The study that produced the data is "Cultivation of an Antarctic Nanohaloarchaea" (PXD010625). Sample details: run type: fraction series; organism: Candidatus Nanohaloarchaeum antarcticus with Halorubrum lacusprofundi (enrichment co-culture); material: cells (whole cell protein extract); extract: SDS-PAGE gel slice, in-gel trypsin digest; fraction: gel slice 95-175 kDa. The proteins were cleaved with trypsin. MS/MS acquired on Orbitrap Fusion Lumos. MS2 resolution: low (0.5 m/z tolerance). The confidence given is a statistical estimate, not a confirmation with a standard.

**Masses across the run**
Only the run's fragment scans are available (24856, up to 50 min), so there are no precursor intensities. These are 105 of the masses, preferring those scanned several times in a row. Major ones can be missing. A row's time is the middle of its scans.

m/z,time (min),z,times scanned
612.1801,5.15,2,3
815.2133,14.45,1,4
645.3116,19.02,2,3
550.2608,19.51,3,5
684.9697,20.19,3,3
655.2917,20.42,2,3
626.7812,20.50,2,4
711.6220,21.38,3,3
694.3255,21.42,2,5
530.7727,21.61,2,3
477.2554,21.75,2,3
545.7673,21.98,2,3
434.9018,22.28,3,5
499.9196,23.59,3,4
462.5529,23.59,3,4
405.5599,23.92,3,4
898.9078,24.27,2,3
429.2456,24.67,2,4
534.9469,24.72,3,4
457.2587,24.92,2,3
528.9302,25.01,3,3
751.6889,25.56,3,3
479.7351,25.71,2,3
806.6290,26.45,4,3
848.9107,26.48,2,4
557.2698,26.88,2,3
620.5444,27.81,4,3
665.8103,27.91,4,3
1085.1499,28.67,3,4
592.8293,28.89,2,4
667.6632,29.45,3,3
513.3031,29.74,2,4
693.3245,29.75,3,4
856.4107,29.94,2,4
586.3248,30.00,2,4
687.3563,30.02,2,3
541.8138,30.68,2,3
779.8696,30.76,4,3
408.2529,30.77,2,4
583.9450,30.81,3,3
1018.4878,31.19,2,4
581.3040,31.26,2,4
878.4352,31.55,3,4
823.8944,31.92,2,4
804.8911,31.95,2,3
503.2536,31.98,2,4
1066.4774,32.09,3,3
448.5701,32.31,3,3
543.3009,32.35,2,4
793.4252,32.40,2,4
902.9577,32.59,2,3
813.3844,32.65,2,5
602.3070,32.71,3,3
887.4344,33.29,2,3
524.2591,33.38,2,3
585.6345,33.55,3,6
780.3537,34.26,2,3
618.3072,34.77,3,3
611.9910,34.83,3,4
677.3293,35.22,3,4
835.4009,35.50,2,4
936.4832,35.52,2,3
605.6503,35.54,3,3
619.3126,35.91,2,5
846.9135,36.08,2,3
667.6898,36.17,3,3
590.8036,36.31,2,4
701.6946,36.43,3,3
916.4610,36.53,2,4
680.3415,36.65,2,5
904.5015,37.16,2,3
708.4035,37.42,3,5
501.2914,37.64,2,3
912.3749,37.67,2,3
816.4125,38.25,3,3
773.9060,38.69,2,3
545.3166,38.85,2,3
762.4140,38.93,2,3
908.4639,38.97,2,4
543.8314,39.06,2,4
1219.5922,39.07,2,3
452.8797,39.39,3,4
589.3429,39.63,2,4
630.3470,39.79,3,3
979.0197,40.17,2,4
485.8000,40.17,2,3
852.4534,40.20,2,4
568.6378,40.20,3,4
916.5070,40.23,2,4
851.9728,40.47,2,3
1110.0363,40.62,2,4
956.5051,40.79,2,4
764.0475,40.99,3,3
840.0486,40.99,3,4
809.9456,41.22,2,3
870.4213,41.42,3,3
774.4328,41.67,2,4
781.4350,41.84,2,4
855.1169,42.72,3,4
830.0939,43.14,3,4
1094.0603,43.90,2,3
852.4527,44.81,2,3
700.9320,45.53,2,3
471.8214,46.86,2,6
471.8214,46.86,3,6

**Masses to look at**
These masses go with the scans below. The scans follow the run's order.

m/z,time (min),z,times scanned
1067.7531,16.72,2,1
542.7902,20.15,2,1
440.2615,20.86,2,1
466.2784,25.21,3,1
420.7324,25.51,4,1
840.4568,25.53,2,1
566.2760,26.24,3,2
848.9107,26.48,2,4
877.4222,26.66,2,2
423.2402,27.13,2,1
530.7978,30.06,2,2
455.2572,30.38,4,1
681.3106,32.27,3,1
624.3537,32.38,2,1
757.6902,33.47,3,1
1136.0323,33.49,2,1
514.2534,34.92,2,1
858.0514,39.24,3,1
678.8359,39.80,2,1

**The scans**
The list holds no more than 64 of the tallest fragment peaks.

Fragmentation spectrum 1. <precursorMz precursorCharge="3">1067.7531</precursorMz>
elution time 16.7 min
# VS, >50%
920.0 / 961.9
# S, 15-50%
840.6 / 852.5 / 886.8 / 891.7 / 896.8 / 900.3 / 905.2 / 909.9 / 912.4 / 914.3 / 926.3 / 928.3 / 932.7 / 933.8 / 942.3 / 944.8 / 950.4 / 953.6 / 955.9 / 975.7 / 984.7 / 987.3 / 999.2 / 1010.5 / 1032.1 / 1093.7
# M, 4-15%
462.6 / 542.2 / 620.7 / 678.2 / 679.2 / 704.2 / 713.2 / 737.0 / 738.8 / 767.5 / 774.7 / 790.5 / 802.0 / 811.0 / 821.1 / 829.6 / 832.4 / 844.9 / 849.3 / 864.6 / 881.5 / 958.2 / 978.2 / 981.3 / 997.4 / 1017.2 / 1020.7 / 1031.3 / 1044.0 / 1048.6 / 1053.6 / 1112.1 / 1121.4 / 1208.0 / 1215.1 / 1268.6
Top hit: none found

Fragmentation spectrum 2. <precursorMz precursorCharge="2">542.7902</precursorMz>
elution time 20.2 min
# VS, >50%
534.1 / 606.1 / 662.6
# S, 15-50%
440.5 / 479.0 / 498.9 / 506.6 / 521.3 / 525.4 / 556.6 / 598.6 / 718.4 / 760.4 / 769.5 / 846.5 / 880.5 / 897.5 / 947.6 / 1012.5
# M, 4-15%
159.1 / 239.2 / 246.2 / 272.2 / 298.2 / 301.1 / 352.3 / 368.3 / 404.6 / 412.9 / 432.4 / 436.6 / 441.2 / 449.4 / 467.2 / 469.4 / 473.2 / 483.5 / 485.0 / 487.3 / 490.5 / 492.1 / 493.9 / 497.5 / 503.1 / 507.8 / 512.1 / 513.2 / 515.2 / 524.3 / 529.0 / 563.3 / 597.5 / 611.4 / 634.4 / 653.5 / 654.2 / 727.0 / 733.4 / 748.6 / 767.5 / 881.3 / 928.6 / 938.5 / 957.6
Top hit: HTLVAGGTGSGK [99%]
Annotation:
239.2  b2
352.3  b3
449.4  y5
534.1  p-H2O^2
563.3  y7
634.4  y8
733.4  y9
846.5  y10
938.5  b11
947.6  y11

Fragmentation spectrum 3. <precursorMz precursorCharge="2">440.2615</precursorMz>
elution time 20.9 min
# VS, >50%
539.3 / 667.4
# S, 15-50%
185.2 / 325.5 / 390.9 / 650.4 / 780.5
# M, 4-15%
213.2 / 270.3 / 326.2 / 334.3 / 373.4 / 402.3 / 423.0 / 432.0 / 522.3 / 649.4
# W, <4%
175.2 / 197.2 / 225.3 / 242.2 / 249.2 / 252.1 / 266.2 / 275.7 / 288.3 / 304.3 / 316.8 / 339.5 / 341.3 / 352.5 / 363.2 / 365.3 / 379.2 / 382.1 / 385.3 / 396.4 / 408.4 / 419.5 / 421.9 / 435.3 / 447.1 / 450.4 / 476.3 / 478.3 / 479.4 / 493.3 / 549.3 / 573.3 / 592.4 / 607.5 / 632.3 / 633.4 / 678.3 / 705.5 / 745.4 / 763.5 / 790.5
Top hit: VLQHNLR [99%]
Annotation:
175.2  y1
185.2  a2
213.2  b2
270.3  y4^2 or y2-H2O
288.3  y2
334.3  y5^2
341.3  b3
385.3  y3-NH3
390.9  y6^2
402.3  y3
478.3  b4
522.3  y4-NH3
539.3  y4
649.4  y5-H2O
650.4  y5-NH3
667.4  y5
763.5  y6-NH3
780.5  y6

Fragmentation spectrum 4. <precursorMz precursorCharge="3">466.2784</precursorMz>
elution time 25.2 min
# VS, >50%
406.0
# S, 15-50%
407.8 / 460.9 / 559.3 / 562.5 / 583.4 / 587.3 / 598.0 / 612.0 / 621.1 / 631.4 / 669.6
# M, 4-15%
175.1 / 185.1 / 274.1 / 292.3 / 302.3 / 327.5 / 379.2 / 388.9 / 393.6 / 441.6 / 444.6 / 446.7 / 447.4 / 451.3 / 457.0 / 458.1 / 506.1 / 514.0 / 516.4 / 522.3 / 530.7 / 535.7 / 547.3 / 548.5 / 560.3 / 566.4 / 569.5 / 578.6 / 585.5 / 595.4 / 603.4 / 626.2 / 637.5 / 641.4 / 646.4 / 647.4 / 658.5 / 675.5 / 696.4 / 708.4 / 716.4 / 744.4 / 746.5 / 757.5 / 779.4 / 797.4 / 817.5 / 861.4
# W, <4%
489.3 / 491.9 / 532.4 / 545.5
Top hit: RAVMEARPIVVR [99%]
Annotation:
175.1  y1
274.1  y2
406.0  y7^2
407.8  b7^2
559.3  a5
562.5  b10^2
583.4  y5
585.5  y10^2
587.3  b5
612.0  b11^2 or y11-H2O^2
621.1  y11^2
658.5  b6

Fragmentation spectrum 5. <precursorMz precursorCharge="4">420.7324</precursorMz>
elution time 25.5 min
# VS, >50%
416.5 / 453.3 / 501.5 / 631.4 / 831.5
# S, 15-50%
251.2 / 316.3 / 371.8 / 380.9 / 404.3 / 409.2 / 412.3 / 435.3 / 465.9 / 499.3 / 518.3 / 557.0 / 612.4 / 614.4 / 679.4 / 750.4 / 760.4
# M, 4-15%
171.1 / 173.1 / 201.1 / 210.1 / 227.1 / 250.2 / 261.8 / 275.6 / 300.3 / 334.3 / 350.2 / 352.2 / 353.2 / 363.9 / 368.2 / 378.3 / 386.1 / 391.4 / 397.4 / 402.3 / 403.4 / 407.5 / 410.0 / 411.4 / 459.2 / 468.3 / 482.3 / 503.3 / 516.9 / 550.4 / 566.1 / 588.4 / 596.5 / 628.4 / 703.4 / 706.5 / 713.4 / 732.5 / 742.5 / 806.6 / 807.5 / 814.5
Top hit: LHTTPEAVAELNTRK [99%]
Annotation:
227.1  b4^2
251.2  b2
316.3  y5^2
352.2  b3
380.9  y6^2
404.3  y3
453.3  b4
465.9  y8^2
501.5  y9^2
518.3  y4
550.4  b5
566.1  y10^2
614.4  y11^2 or y5-NH3
631.4  y5
679.4  b6
706.5  y13-H2O^2
732.5  b7-H2O
742.5  y6-H2O
750.4  b7
760.4  y6
814.5  y7-NH3
831.5  y7

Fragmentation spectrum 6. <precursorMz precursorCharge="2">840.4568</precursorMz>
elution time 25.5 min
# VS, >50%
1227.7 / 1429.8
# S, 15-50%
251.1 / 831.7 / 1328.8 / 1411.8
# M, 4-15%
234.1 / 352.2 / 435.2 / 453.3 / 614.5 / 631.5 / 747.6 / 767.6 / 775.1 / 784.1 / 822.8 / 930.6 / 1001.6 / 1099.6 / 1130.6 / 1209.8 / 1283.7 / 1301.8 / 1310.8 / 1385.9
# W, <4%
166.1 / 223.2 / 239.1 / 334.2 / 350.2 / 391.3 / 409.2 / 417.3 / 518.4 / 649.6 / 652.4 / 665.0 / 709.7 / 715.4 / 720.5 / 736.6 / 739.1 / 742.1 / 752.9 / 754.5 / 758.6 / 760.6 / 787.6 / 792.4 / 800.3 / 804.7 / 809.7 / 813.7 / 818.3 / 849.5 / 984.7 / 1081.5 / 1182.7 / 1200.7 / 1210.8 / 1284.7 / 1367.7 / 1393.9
The same neutral mass as scan 5, in a different charge state and at about the same time. Shared peaks include that scan's b2, b3, b4, y4, y5 and y6.
Top hit: LHTTPEAVAELNTRK [99%]
Annotation:
223.2  a2
251.1  b2
334.2  b3-H2O
352.2  b3
435.2  b4-H2O
453.3  b4
518.4  y4
631.5  y5
715.4  y13^2
760.6  y6
775.1  y14-H2O^2
784.1  y14^2
813.7  y7-H2O
831.7  p-H2O^2
849.5  b8
930.6  y8
984.7  y9-NH3
1001.6  y9
1130.6  y10
1209.8  y11-H2O
1227.7  y11
1310.8  y12-H2O
1328.8  y12
1411.8  y13-H2O
1429.8  y13

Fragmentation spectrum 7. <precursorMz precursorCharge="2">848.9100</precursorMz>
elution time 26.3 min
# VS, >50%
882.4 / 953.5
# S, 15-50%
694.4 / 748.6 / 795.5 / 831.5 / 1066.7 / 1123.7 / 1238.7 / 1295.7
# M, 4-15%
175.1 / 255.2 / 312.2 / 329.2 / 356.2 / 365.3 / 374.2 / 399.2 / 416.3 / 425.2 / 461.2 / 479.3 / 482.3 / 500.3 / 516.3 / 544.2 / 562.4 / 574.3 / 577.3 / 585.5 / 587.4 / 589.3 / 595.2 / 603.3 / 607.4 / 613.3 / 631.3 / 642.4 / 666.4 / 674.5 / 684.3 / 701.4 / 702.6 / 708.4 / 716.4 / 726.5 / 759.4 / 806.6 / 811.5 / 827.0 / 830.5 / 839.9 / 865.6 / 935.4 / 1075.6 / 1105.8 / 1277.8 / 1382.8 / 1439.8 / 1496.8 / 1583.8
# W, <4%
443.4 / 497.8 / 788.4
Top hit: ISGGSGDGIASTSQNFAK [99%]
Annotation:
365.3  y3
374.2  a5
479.3  y4
562.4  y11^2
574.3  b7
589.3  y5-H2O
603.3  a8
607.4  y5
613.3  b8-H2O
631.3  b8
694.4  y6
716.4  a9
726.5  b9-H2O
795.5  y7
839.9  p-H2O^2
865.6  y8-NH3
882.4  y8
953.5  y9
1066.7  y10
1123.7  y11
1238.7  y12
1277.8  y13-H2O
1295.7  y13
1382.8  y14
1439.8  y15
1496.8  y16
1583.8  y17

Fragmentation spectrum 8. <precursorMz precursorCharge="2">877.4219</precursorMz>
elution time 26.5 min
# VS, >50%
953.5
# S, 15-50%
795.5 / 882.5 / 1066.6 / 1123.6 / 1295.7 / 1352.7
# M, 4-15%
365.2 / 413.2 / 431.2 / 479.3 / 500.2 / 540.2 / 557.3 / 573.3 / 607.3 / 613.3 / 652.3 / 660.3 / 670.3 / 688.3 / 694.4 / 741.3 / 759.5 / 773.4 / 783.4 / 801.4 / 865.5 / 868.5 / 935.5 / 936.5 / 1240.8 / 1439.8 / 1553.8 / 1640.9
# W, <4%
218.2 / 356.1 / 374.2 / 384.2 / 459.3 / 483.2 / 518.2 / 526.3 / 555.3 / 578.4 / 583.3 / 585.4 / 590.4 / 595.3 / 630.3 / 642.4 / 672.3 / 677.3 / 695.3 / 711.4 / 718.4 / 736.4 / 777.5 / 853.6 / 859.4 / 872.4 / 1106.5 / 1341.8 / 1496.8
Compared with scan 7, this peptide measures about 57.02 Da heavier. The peaks in common include scan 7's y4, y5, y6, y7, y8, y9, y10 and y11. Moved by the same mass: that scan's b8 to 688.3, y12 to 1295.7, y13 to 1352.7, y14 to 1439.8, y15 to 1496.8.
Top hit: ISGGSGD(cam)GIASTSQNFAK [90%]
Annotation:
218.2  y2
365.2  y3
374.2  a5
384.2  b5-H2O
431.2  a6
459.3  b6
479.3  y4
590.4  y5-NH3
607.3  y5
613.3  b7-H2O
660.3  a8
670.3  b8-H2O
688.3  b8
694.4  y6
695.3  y6 13C
773.4  a9
783.4  b9-H2O
795.5  y7
801.4  b9
865.5  y8-NH3
868.5  p-H2O^2
872.4  b10
882.5  y8
935.5  y9-H2O
953.5  y9
1066.6  y10
1123.6  y11
1295.7  y12
1352.7  y13
1439.8  y14
1496.8  y15
1553.8  y16
1640.9  y17

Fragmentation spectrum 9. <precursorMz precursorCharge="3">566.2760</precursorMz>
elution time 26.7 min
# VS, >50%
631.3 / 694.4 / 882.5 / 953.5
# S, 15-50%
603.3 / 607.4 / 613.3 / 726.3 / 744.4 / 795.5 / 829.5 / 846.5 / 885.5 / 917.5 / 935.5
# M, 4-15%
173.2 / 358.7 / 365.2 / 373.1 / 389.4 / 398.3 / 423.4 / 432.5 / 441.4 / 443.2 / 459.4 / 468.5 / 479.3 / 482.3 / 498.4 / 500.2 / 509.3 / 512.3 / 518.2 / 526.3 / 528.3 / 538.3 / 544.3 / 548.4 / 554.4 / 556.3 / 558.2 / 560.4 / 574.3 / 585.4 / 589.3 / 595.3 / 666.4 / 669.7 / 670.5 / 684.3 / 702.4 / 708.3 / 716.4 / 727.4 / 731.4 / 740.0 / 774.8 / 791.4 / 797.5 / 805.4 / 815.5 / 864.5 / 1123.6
The same neutral mass as scan 7, in a different charge state and at about the same time. Shared peaks include that scan's y3, y4, y5, y6, y7, y8, y9 and y11.
Top hit: ISGGSGDGIASTSQNFAK [99%]
Annotation:
173.2  a2
365.2  y3
398.3  y7^2
441.4  b6-H2O
459.4  b6
468.5  y9-H2O^2
479.3  y4
556.3  b7-H2O
560.4  p-H2O^3
574.3  b7
589.3  y5-H2O
603.3  a8
607.4  y5
613.3  b8-H2O
631.3  b8
694.4  y6
731.4  b16-H2O^2
744.4  b9
795.5  y7
815.5  b10
864.5  y8-H2O
882.5  y8
953.5  y9
1123.6  y11

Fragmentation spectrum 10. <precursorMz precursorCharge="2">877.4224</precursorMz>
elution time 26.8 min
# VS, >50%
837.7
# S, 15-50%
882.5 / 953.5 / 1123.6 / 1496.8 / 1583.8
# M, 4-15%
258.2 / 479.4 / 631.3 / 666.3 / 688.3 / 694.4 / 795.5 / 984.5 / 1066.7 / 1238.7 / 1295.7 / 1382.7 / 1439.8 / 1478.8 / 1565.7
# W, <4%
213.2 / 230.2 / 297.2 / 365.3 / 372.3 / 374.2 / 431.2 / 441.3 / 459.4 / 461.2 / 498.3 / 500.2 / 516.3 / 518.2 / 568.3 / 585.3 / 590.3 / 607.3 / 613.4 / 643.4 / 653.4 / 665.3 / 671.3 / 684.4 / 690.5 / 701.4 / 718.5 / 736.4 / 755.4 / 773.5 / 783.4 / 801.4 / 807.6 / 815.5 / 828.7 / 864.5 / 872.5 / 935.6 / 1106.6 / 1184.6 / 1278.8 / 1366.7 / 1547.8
Same precursor as scan 8 and at about the same time. A modification may sit on another residue here, which would move the fragments between the two sites. The peaks in common include that scan's y4, y5, y6, y7, y8, y9, y10 and y11.
Top hit: (cam)-ISGGSGDGIASTSQNFAK [60%]
Annotation:
230.2  a2
258.2  b2
297.2  b3-H2O
365.3  y3
372.3  b4
441.3  b5-H2O
459.4  b5
479.4  y4
498.3  b6-H2O
516.3  b6
590.3  y5-NH3
607.3  y5
613.4  b7-H2O
631.3  b7
671.3  b8-NH3
688.3  b8
694.4  y6
773.5  a9
783.4  b9-H2O
795.5  y7
801.4  b9
872.5  b10
882.5  y8
935.6  y9-H2O
953.5  y9
1066.7  y10
1123.6  y11
1238.7  y12
1278.8  y13-NH3
1295.7  y13
1382.7  y14
1439.8  y15
1478.8  y16-H2O
1496.8  y16
1565.7  y17-H2O
1583.8  y17

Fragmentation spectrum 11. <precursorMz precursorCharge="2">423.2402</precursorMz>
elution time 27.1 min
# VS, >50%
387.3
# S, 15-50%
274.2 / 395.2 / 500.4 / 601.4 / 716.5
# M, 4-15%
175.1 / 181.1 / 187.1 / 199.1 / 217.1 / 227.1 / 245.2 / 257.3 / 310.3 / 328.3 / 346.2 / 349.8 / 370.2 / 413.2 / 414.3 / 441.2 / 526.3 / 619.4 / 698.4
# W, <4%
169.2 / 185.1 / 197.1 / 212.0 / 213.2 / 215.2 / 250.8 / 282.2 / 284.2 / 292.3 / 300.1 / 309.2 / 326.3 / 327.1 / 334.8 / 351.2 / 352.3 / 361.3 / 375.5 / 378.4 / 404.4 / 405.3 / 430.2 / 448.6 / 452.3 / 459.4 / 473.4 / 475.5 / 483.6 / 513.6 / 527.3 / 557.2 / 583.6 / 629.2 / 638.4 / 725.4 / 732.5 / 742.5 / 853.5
Top hit: EDTLIVR [99%]
Annotation:
175.1  y1
217.1  a2
227.1  b2-H2O
245.2  b2
274.2  y2
328.3  b3-H2O
346.2  b3
387.3  y3
441.2  b4-H2O
459.4  b4
500.4  y4
601.4  y5
698.4  y6-H2O
716.5  y6

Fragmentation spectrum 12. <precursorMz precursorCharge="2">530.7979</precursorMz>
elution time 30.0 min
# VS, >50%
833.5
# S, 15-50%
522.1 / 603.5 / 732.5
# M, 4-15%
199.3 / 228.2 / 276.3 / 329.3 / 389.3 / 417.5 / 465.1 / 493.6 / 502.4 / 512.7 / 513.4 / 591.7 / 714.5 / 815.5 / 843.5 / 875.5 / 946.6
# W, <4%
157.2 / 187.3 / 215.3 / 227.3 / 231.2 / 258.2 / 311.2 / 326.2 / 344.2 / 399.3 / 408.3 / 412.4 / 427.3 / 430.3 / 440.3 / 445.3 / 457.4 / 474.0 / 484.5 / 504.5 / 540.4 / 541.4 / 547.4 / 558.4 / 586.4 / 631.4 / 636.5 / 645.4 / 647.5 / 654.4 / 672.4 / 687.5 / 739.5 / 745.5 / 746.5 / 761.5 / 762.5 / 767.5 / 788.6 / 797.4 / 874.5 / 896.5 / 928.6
Top hit: GGLTETLIEK [99%]
Annotation:
228.2  b3
258.2  y2-H2O
276.3  y2
311.2  b4-H2O
329.3  b4
389.3  y3
417.5  y7^2
430.3  a5
440.3  b5-H2O
502.4  y4
522.1  p-H2O^2
586.4  y5-NH3
603.5  y5
654.4  b7-H2O
672.4  b7
714.5  y6-H2O
732.5  y6
767.5  b8-H2O
815.5  y7-H2O
833.5  y7
928.6  y8-H2O
946.6  y8

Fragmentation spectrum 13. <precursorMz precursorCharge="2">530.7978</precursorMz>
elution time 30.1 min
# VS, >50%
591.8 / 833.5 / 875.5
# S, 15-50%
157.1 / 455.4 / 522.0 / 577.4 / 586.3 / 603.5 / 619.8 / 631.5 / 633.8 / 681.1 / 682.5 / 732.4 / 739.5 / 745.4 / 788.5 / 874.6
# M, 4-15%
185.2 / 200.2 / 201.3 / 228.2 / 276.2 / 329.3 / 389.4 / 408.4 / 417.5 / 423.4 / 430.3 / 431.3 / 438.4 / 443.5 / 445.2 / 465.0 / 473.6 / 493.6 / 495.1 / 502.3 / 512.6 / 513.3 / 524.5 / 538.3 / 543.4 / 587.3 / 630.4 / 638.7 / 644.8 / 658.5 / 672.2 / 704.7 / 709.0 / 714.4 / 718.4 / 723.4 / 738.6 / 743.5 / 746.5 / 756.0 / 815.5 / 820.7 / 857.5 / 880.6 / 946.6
Same precursor as scan 12 and at about the same time. Shared peaks include that scan's y2, y3, y4, y5, y6, y7, y7^2 and y8.
Top hit: GGLTETLIEK [99%]
Annotation:
200.2  a3
228.2  b3
276.2  y2
329.3  b4
389.4  y3
417.5  y7^2
502.3  y4
522.0  p-H2O^2
586.3  y5-NH3
587.3  y5-NH3 13C
603.5  y5
672.2  b7
714.4  y6-H2O
732.4  y6
815.5  y7-H2O
833.5  y7
946.6  y8

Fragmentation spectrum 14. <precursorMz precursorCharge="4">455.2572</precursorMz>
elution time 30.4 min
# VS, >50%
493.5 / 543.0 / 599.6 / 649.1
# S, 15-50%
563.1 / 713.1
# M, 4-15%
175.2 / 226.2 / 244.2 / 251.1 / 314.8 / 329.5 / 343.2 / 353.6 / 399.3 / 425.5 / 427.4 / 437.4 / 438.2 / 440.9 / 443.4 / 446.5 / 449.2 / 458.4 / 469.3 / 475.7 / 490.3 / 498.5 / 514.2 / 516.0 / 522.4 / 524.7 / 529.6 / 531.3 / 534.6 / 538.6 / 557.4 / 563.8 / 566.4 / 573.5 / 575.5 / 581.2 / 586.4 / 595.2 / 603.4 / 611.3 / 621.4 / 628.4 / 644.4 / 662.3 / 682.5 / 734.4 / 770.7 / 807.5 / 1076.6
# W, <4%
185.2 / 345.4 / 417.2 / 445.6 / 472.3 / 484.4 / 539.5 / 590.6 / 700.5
Top hit: MFDKVLVANRGEIAVR [98%]
Annotation:
175.2  y1
251.1  a2
345.4  y3
458.4  y4
475.7  y13^3
493.5  y9^2
514.2  y14^3
522.4  b4
543.0  y10^2
563.1  y15^3
599.6  y11^2
603.4  b5-H2O
621.4  b5
644.4  y6
649.1  y12^2
713.1  y13^2
734.4  b6
770.7  y14^2

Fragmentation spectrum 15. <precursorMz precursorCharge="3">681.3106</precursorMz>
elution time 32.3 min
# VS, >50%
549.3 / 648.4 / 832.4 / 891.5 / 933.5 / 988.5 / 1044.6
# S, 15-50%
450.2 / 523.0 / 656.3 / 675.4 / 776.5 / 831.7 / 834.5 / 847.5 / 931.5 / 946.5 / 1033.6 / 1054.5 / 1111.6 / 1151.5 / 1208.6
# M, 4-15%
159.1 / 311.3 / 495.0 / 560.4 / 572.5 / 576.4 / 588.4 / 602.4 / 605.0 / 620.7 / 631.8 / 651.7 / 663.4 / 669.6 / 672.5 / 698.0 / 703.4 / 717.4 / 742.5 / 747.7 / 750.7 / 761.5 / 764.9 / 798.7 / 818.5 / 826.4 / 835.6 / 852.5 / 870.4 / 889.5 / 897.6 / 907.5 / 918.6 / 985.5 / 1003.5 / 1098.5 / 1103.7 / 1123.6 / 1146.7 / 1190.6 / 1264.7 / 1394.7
Top hit: AGRPGYDDVGYGWVVC(cam)DR [99%]
Annotation:
159.1  immonium W
450.2  y3
495.0  b10^2
549.3  y4
576.4  b11^2
602.4  b6
605.0  b12^2
648.4  y5
663.4  y11^2
675.4  p-H2O^3
698.0  b13^2
717.4  b7
747.7  b14^2
832.4  b8
834.5  y6
835.6  y6 13C
870.4  y15-H2O^2
891.5  y7
931.5  b9
988.5  b10
1054.5  y8
1111.6  y9
1151.5  b11
1208.6  b12
1394.7  b13

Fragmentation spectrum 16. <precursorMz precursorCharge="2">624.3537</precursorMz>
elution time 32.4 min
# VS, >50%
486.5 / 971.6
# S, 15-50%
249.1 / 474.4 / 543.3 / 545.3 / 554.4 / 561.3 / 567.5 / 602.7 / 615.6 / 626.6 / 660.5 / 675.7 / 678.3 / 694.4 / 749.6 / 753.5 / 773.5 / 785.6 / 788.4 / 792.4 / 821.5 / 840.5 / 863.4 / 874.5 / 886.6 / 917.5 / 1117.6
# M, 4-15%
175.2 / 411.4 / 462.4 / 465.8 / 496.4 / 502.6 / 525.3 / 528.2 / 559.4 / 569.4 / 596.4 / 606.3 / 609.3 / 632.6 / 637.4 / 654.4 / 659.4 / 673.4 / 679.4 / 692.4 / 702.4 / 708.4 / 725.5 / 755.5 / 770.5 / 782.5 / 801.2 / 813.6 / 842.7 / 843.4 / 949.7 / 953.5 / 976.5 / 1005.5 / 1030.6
Top hit: IYPTLVVEGTR [99%]
Annotation:
175.2  y1
462.4  y4
486.5  y9^2
543.3  y5-H2O
561.3  y5
615.6  p-H2O^2
660.5  y6
755.5  y7-H2O
773.5  y7
874.5  y8
953.5  y9-H2O
971.6  y9
1117.6  y10-NH3

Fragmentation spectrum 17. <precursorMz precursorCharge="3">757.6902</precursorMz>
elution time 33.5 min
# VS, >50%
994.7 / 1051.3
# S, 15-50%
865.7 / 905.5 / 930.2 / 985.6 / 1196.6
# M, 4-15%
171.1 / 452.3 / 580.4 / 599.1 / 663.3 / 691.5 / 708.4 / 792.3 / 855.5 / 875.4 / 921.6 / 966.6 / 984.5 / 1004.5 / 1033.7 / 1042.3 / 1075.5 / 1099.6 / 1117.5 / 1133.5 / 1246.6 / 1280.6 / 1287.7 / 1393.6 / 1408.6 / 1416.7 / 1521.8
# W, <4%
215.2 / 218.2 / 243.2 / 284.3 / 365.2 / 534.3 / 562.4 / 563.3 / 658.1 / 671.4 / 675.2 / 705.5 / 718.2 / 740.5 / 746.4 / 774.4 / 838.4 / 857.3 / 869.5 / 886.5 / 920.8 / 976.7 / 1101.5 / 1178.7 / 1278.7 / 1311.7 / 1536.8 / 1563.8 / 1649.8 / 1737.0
Top hit: AVLEEFRDDPDEFQQSFAK [99%]
Annotation:
171.1  b2
218.2  y2
284.3  b3
365.2  y3
452.3  y4
562.4  y5-H2O
563.3  y5-NH3
580.4  y5
599.1  y10^2
671.4  b6-H2O
691.5  y6-NH3
708.4  y6
792.3  y13^2
855.5  y7
865.7  y14^2
930.2  y15^2
966.6  y8-H2O
984.5  y8
985.6  y16-H2O^2
994.7  y16^2
1042.3  y17-H2O^2
1051.3  y17^2
1075.5  b9
1099.6  y9
1178.7  y10-H2O
1196.6  y10
1287.7  b11
1311.7  y11
1408.6  y12-H2O
1416.7  b12
1563.8  b13

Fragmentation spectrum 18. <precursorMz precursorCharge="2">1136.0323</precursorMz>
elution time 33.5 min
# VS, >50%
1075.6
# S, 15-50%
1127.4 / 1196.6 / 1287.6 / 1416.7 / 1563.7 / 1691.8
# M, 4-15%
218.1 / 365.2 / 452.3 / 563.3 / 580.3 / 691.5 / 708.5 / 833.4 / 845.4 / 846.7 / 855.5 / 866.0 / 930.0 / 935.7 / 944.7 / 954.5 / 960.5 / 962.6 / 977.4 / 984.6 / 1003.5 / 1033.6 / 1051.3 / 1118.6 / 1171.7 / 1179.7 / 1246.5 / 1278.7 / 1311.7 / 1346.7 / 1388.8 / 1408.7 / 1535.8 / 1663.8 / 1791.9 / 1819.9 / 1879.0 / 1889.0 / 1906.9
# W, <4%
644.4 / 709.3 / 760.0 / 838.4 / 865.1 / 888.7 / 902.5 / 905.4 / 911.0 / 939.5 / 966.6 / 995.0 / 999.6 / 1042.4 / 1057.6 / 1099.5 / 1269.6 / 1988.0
The same neutral mass as scan 17, in a different charge state and at about the same time. Shared peaks include scan 17's y5, y6, y7, y8, y9, y10, y11 and y15^2.
Top hit: AVLEEFRDDPDEFQQSFAK [99%]
Annotation:
218.1  y2
365.2  y3
452.3  y4
563.3  y5-NH3
580.3  y5
644.4  b11^2
691.5  y6-NH3
708.5  y6
709.3  y6 13C
838.4  y7-NH3
845.4  b7
846.7  b14^2
855.5  y7
930.0  y15^2
960.5  b8
966.6  y8-H2O
984.6  y8
1057.6  b9-H2O
1075.6  b9
1099.5  y9
1127.4  p-H2O^2
1179.7  y10-NH3
1196.6  y10
1269.6  b11-H2O
1287.6  b11
1311.7  y11
1408.7  y12-H2O
1416.7  b12
1535.8  a13
1563.7  b13
1663.8  a14
1691.8  b14
1791.9  a15
1819.9  b15
1879.0  a16
1889.0  b16-H2O
1906.9  b16
1988.0  y16

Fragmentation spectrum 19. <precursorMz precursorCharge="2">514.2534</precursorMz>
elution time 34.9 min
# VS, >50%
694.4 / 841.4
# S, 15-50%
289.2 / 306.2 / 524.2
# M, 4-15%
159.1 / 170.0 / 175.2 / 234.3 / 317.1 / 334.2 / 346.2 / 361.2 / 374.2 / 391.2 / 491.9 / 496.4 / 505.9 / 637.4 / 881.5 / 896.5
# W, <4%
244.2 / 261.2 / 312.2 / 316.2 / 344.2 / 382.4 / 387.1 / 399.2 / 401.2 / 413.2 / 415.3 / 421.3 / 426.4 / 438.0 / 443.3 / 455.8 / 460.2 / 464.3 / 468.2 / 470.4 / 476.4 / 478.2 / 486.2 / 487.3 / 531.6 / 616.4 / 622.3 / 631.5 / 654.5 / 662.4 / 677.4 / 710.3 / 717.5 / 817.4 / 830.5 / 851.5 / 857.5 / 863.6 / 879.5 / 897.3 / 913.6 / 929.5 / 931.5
Top hit: WFGLYADR [99%]
Annotation:
175.2  y1
306.2  a2
316.2  b2-H2O
334.2  b2
344.2  y3-NH3
361.2  y3
391.2  b3
421.3  y7^2
486.2  b4-H2O
524.2  y4
637.4  y5
677.4  y6-NH3
694.4  y6
841.4  y7

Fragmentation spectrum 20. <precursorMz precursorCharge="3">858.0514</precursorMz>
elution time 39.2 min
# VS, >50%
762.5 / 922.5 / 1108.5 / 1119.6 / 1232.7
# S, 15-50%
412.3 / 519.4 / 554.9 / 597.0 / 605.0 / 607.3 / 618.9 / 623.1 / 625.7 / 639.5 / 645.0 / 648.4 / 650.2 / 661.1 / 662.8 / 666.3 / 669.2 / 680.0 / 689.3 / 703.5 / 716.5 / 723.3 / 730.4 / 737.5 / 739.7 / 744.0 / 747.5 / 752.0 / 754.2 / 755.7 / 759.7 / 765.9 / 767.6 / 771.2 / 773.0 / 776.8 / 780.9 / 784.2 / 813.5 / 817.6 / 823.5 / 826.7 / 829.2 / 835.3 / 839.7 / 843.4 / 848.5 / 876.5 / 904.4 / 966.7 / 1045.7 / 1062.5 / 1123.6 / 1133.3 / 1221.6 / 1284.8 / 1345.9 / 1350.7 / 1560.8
Top hit: DIPNAEPGMSPLEIWC(cam)NESQER [99%]
Annotation:
519.4  y4
554.9  y8^2
648.4  y5
737.5  b7
762.5  y6
780.9  y12^2
904.4  y7-H2O
922.5  y7
1108.5  y8
1221.6  y9
1350.7  y10
1560.8  y12

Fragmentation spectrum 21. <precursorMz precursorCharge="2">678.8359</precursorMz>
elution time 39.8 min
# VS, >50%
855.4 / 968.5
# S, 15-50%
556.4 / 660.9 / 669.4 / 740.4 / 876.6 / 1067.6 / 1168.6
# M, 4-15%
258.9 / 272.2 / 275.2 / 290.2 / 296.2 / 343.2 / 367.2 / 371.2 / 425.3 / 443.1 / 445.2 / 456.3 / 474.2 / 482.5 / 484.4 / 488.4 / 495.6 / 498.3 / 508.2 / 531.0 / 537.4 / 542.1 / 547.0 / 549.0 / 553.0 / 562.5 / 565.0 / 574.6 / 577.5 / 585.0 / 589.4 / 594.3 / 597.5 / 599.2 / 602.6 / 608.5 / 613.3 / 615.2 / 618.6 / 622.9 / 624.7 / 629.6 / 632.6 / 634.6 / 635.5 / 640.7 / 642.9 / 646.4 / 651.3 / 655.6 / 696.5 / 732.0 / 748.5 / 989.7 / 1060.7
Top hit: GMTVLDALMYSR [99%]
Annotation:
272.2  b3-H2O
290.2  b3
371.2  b4-H2O
425.3  y3
474.2  a5
484.4  b5-H2O
556.4  y4
585.0  y10^2
589.4  a6
651.3  y5-H2O
669.4  y5
740.4  y6
855.4  y7
968.5  y8
1067.6  y9
1168.6  y10

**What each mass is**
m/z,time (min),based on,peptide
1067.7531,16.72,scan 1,no label
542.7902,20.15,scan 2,HTLVAGGTGSGK
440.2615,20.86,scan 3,VLQHNLR
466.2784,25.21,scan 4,RAVMEARPIVVR
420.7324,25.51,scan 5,LHTTPEAVAELNTRK
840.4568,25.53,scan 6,LHTTPEAVAELNTRK
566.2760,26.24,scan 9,ISGGSGDGIASTSQNFAK
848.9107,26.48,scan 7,ISGGSGDGIASTSQNFAK
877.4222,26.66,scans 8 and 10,ISGGSGD(cam)GIASTSQNFAK
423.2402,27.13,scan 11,EDTLIVR
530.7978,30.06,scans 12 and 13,GGLTETLIEK
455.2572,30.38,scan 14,MFDKVLVANRGEIAVR
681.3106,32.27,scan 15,AGRPGYDDVGYGWVVC(cam)DR
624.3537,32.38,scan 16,IYPTLVVEGTR
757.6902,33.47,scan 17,AVLEEFRDDPDEFQQSFAK
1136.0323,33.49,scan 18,AVLEEFRDDPDEFQQSFAK
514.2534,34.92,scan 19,WFGLYADR
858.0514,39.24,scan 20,DIPNAEPGMSPLEIWC(cam)NESQER
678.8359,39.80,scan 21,GMTVLDALMYSR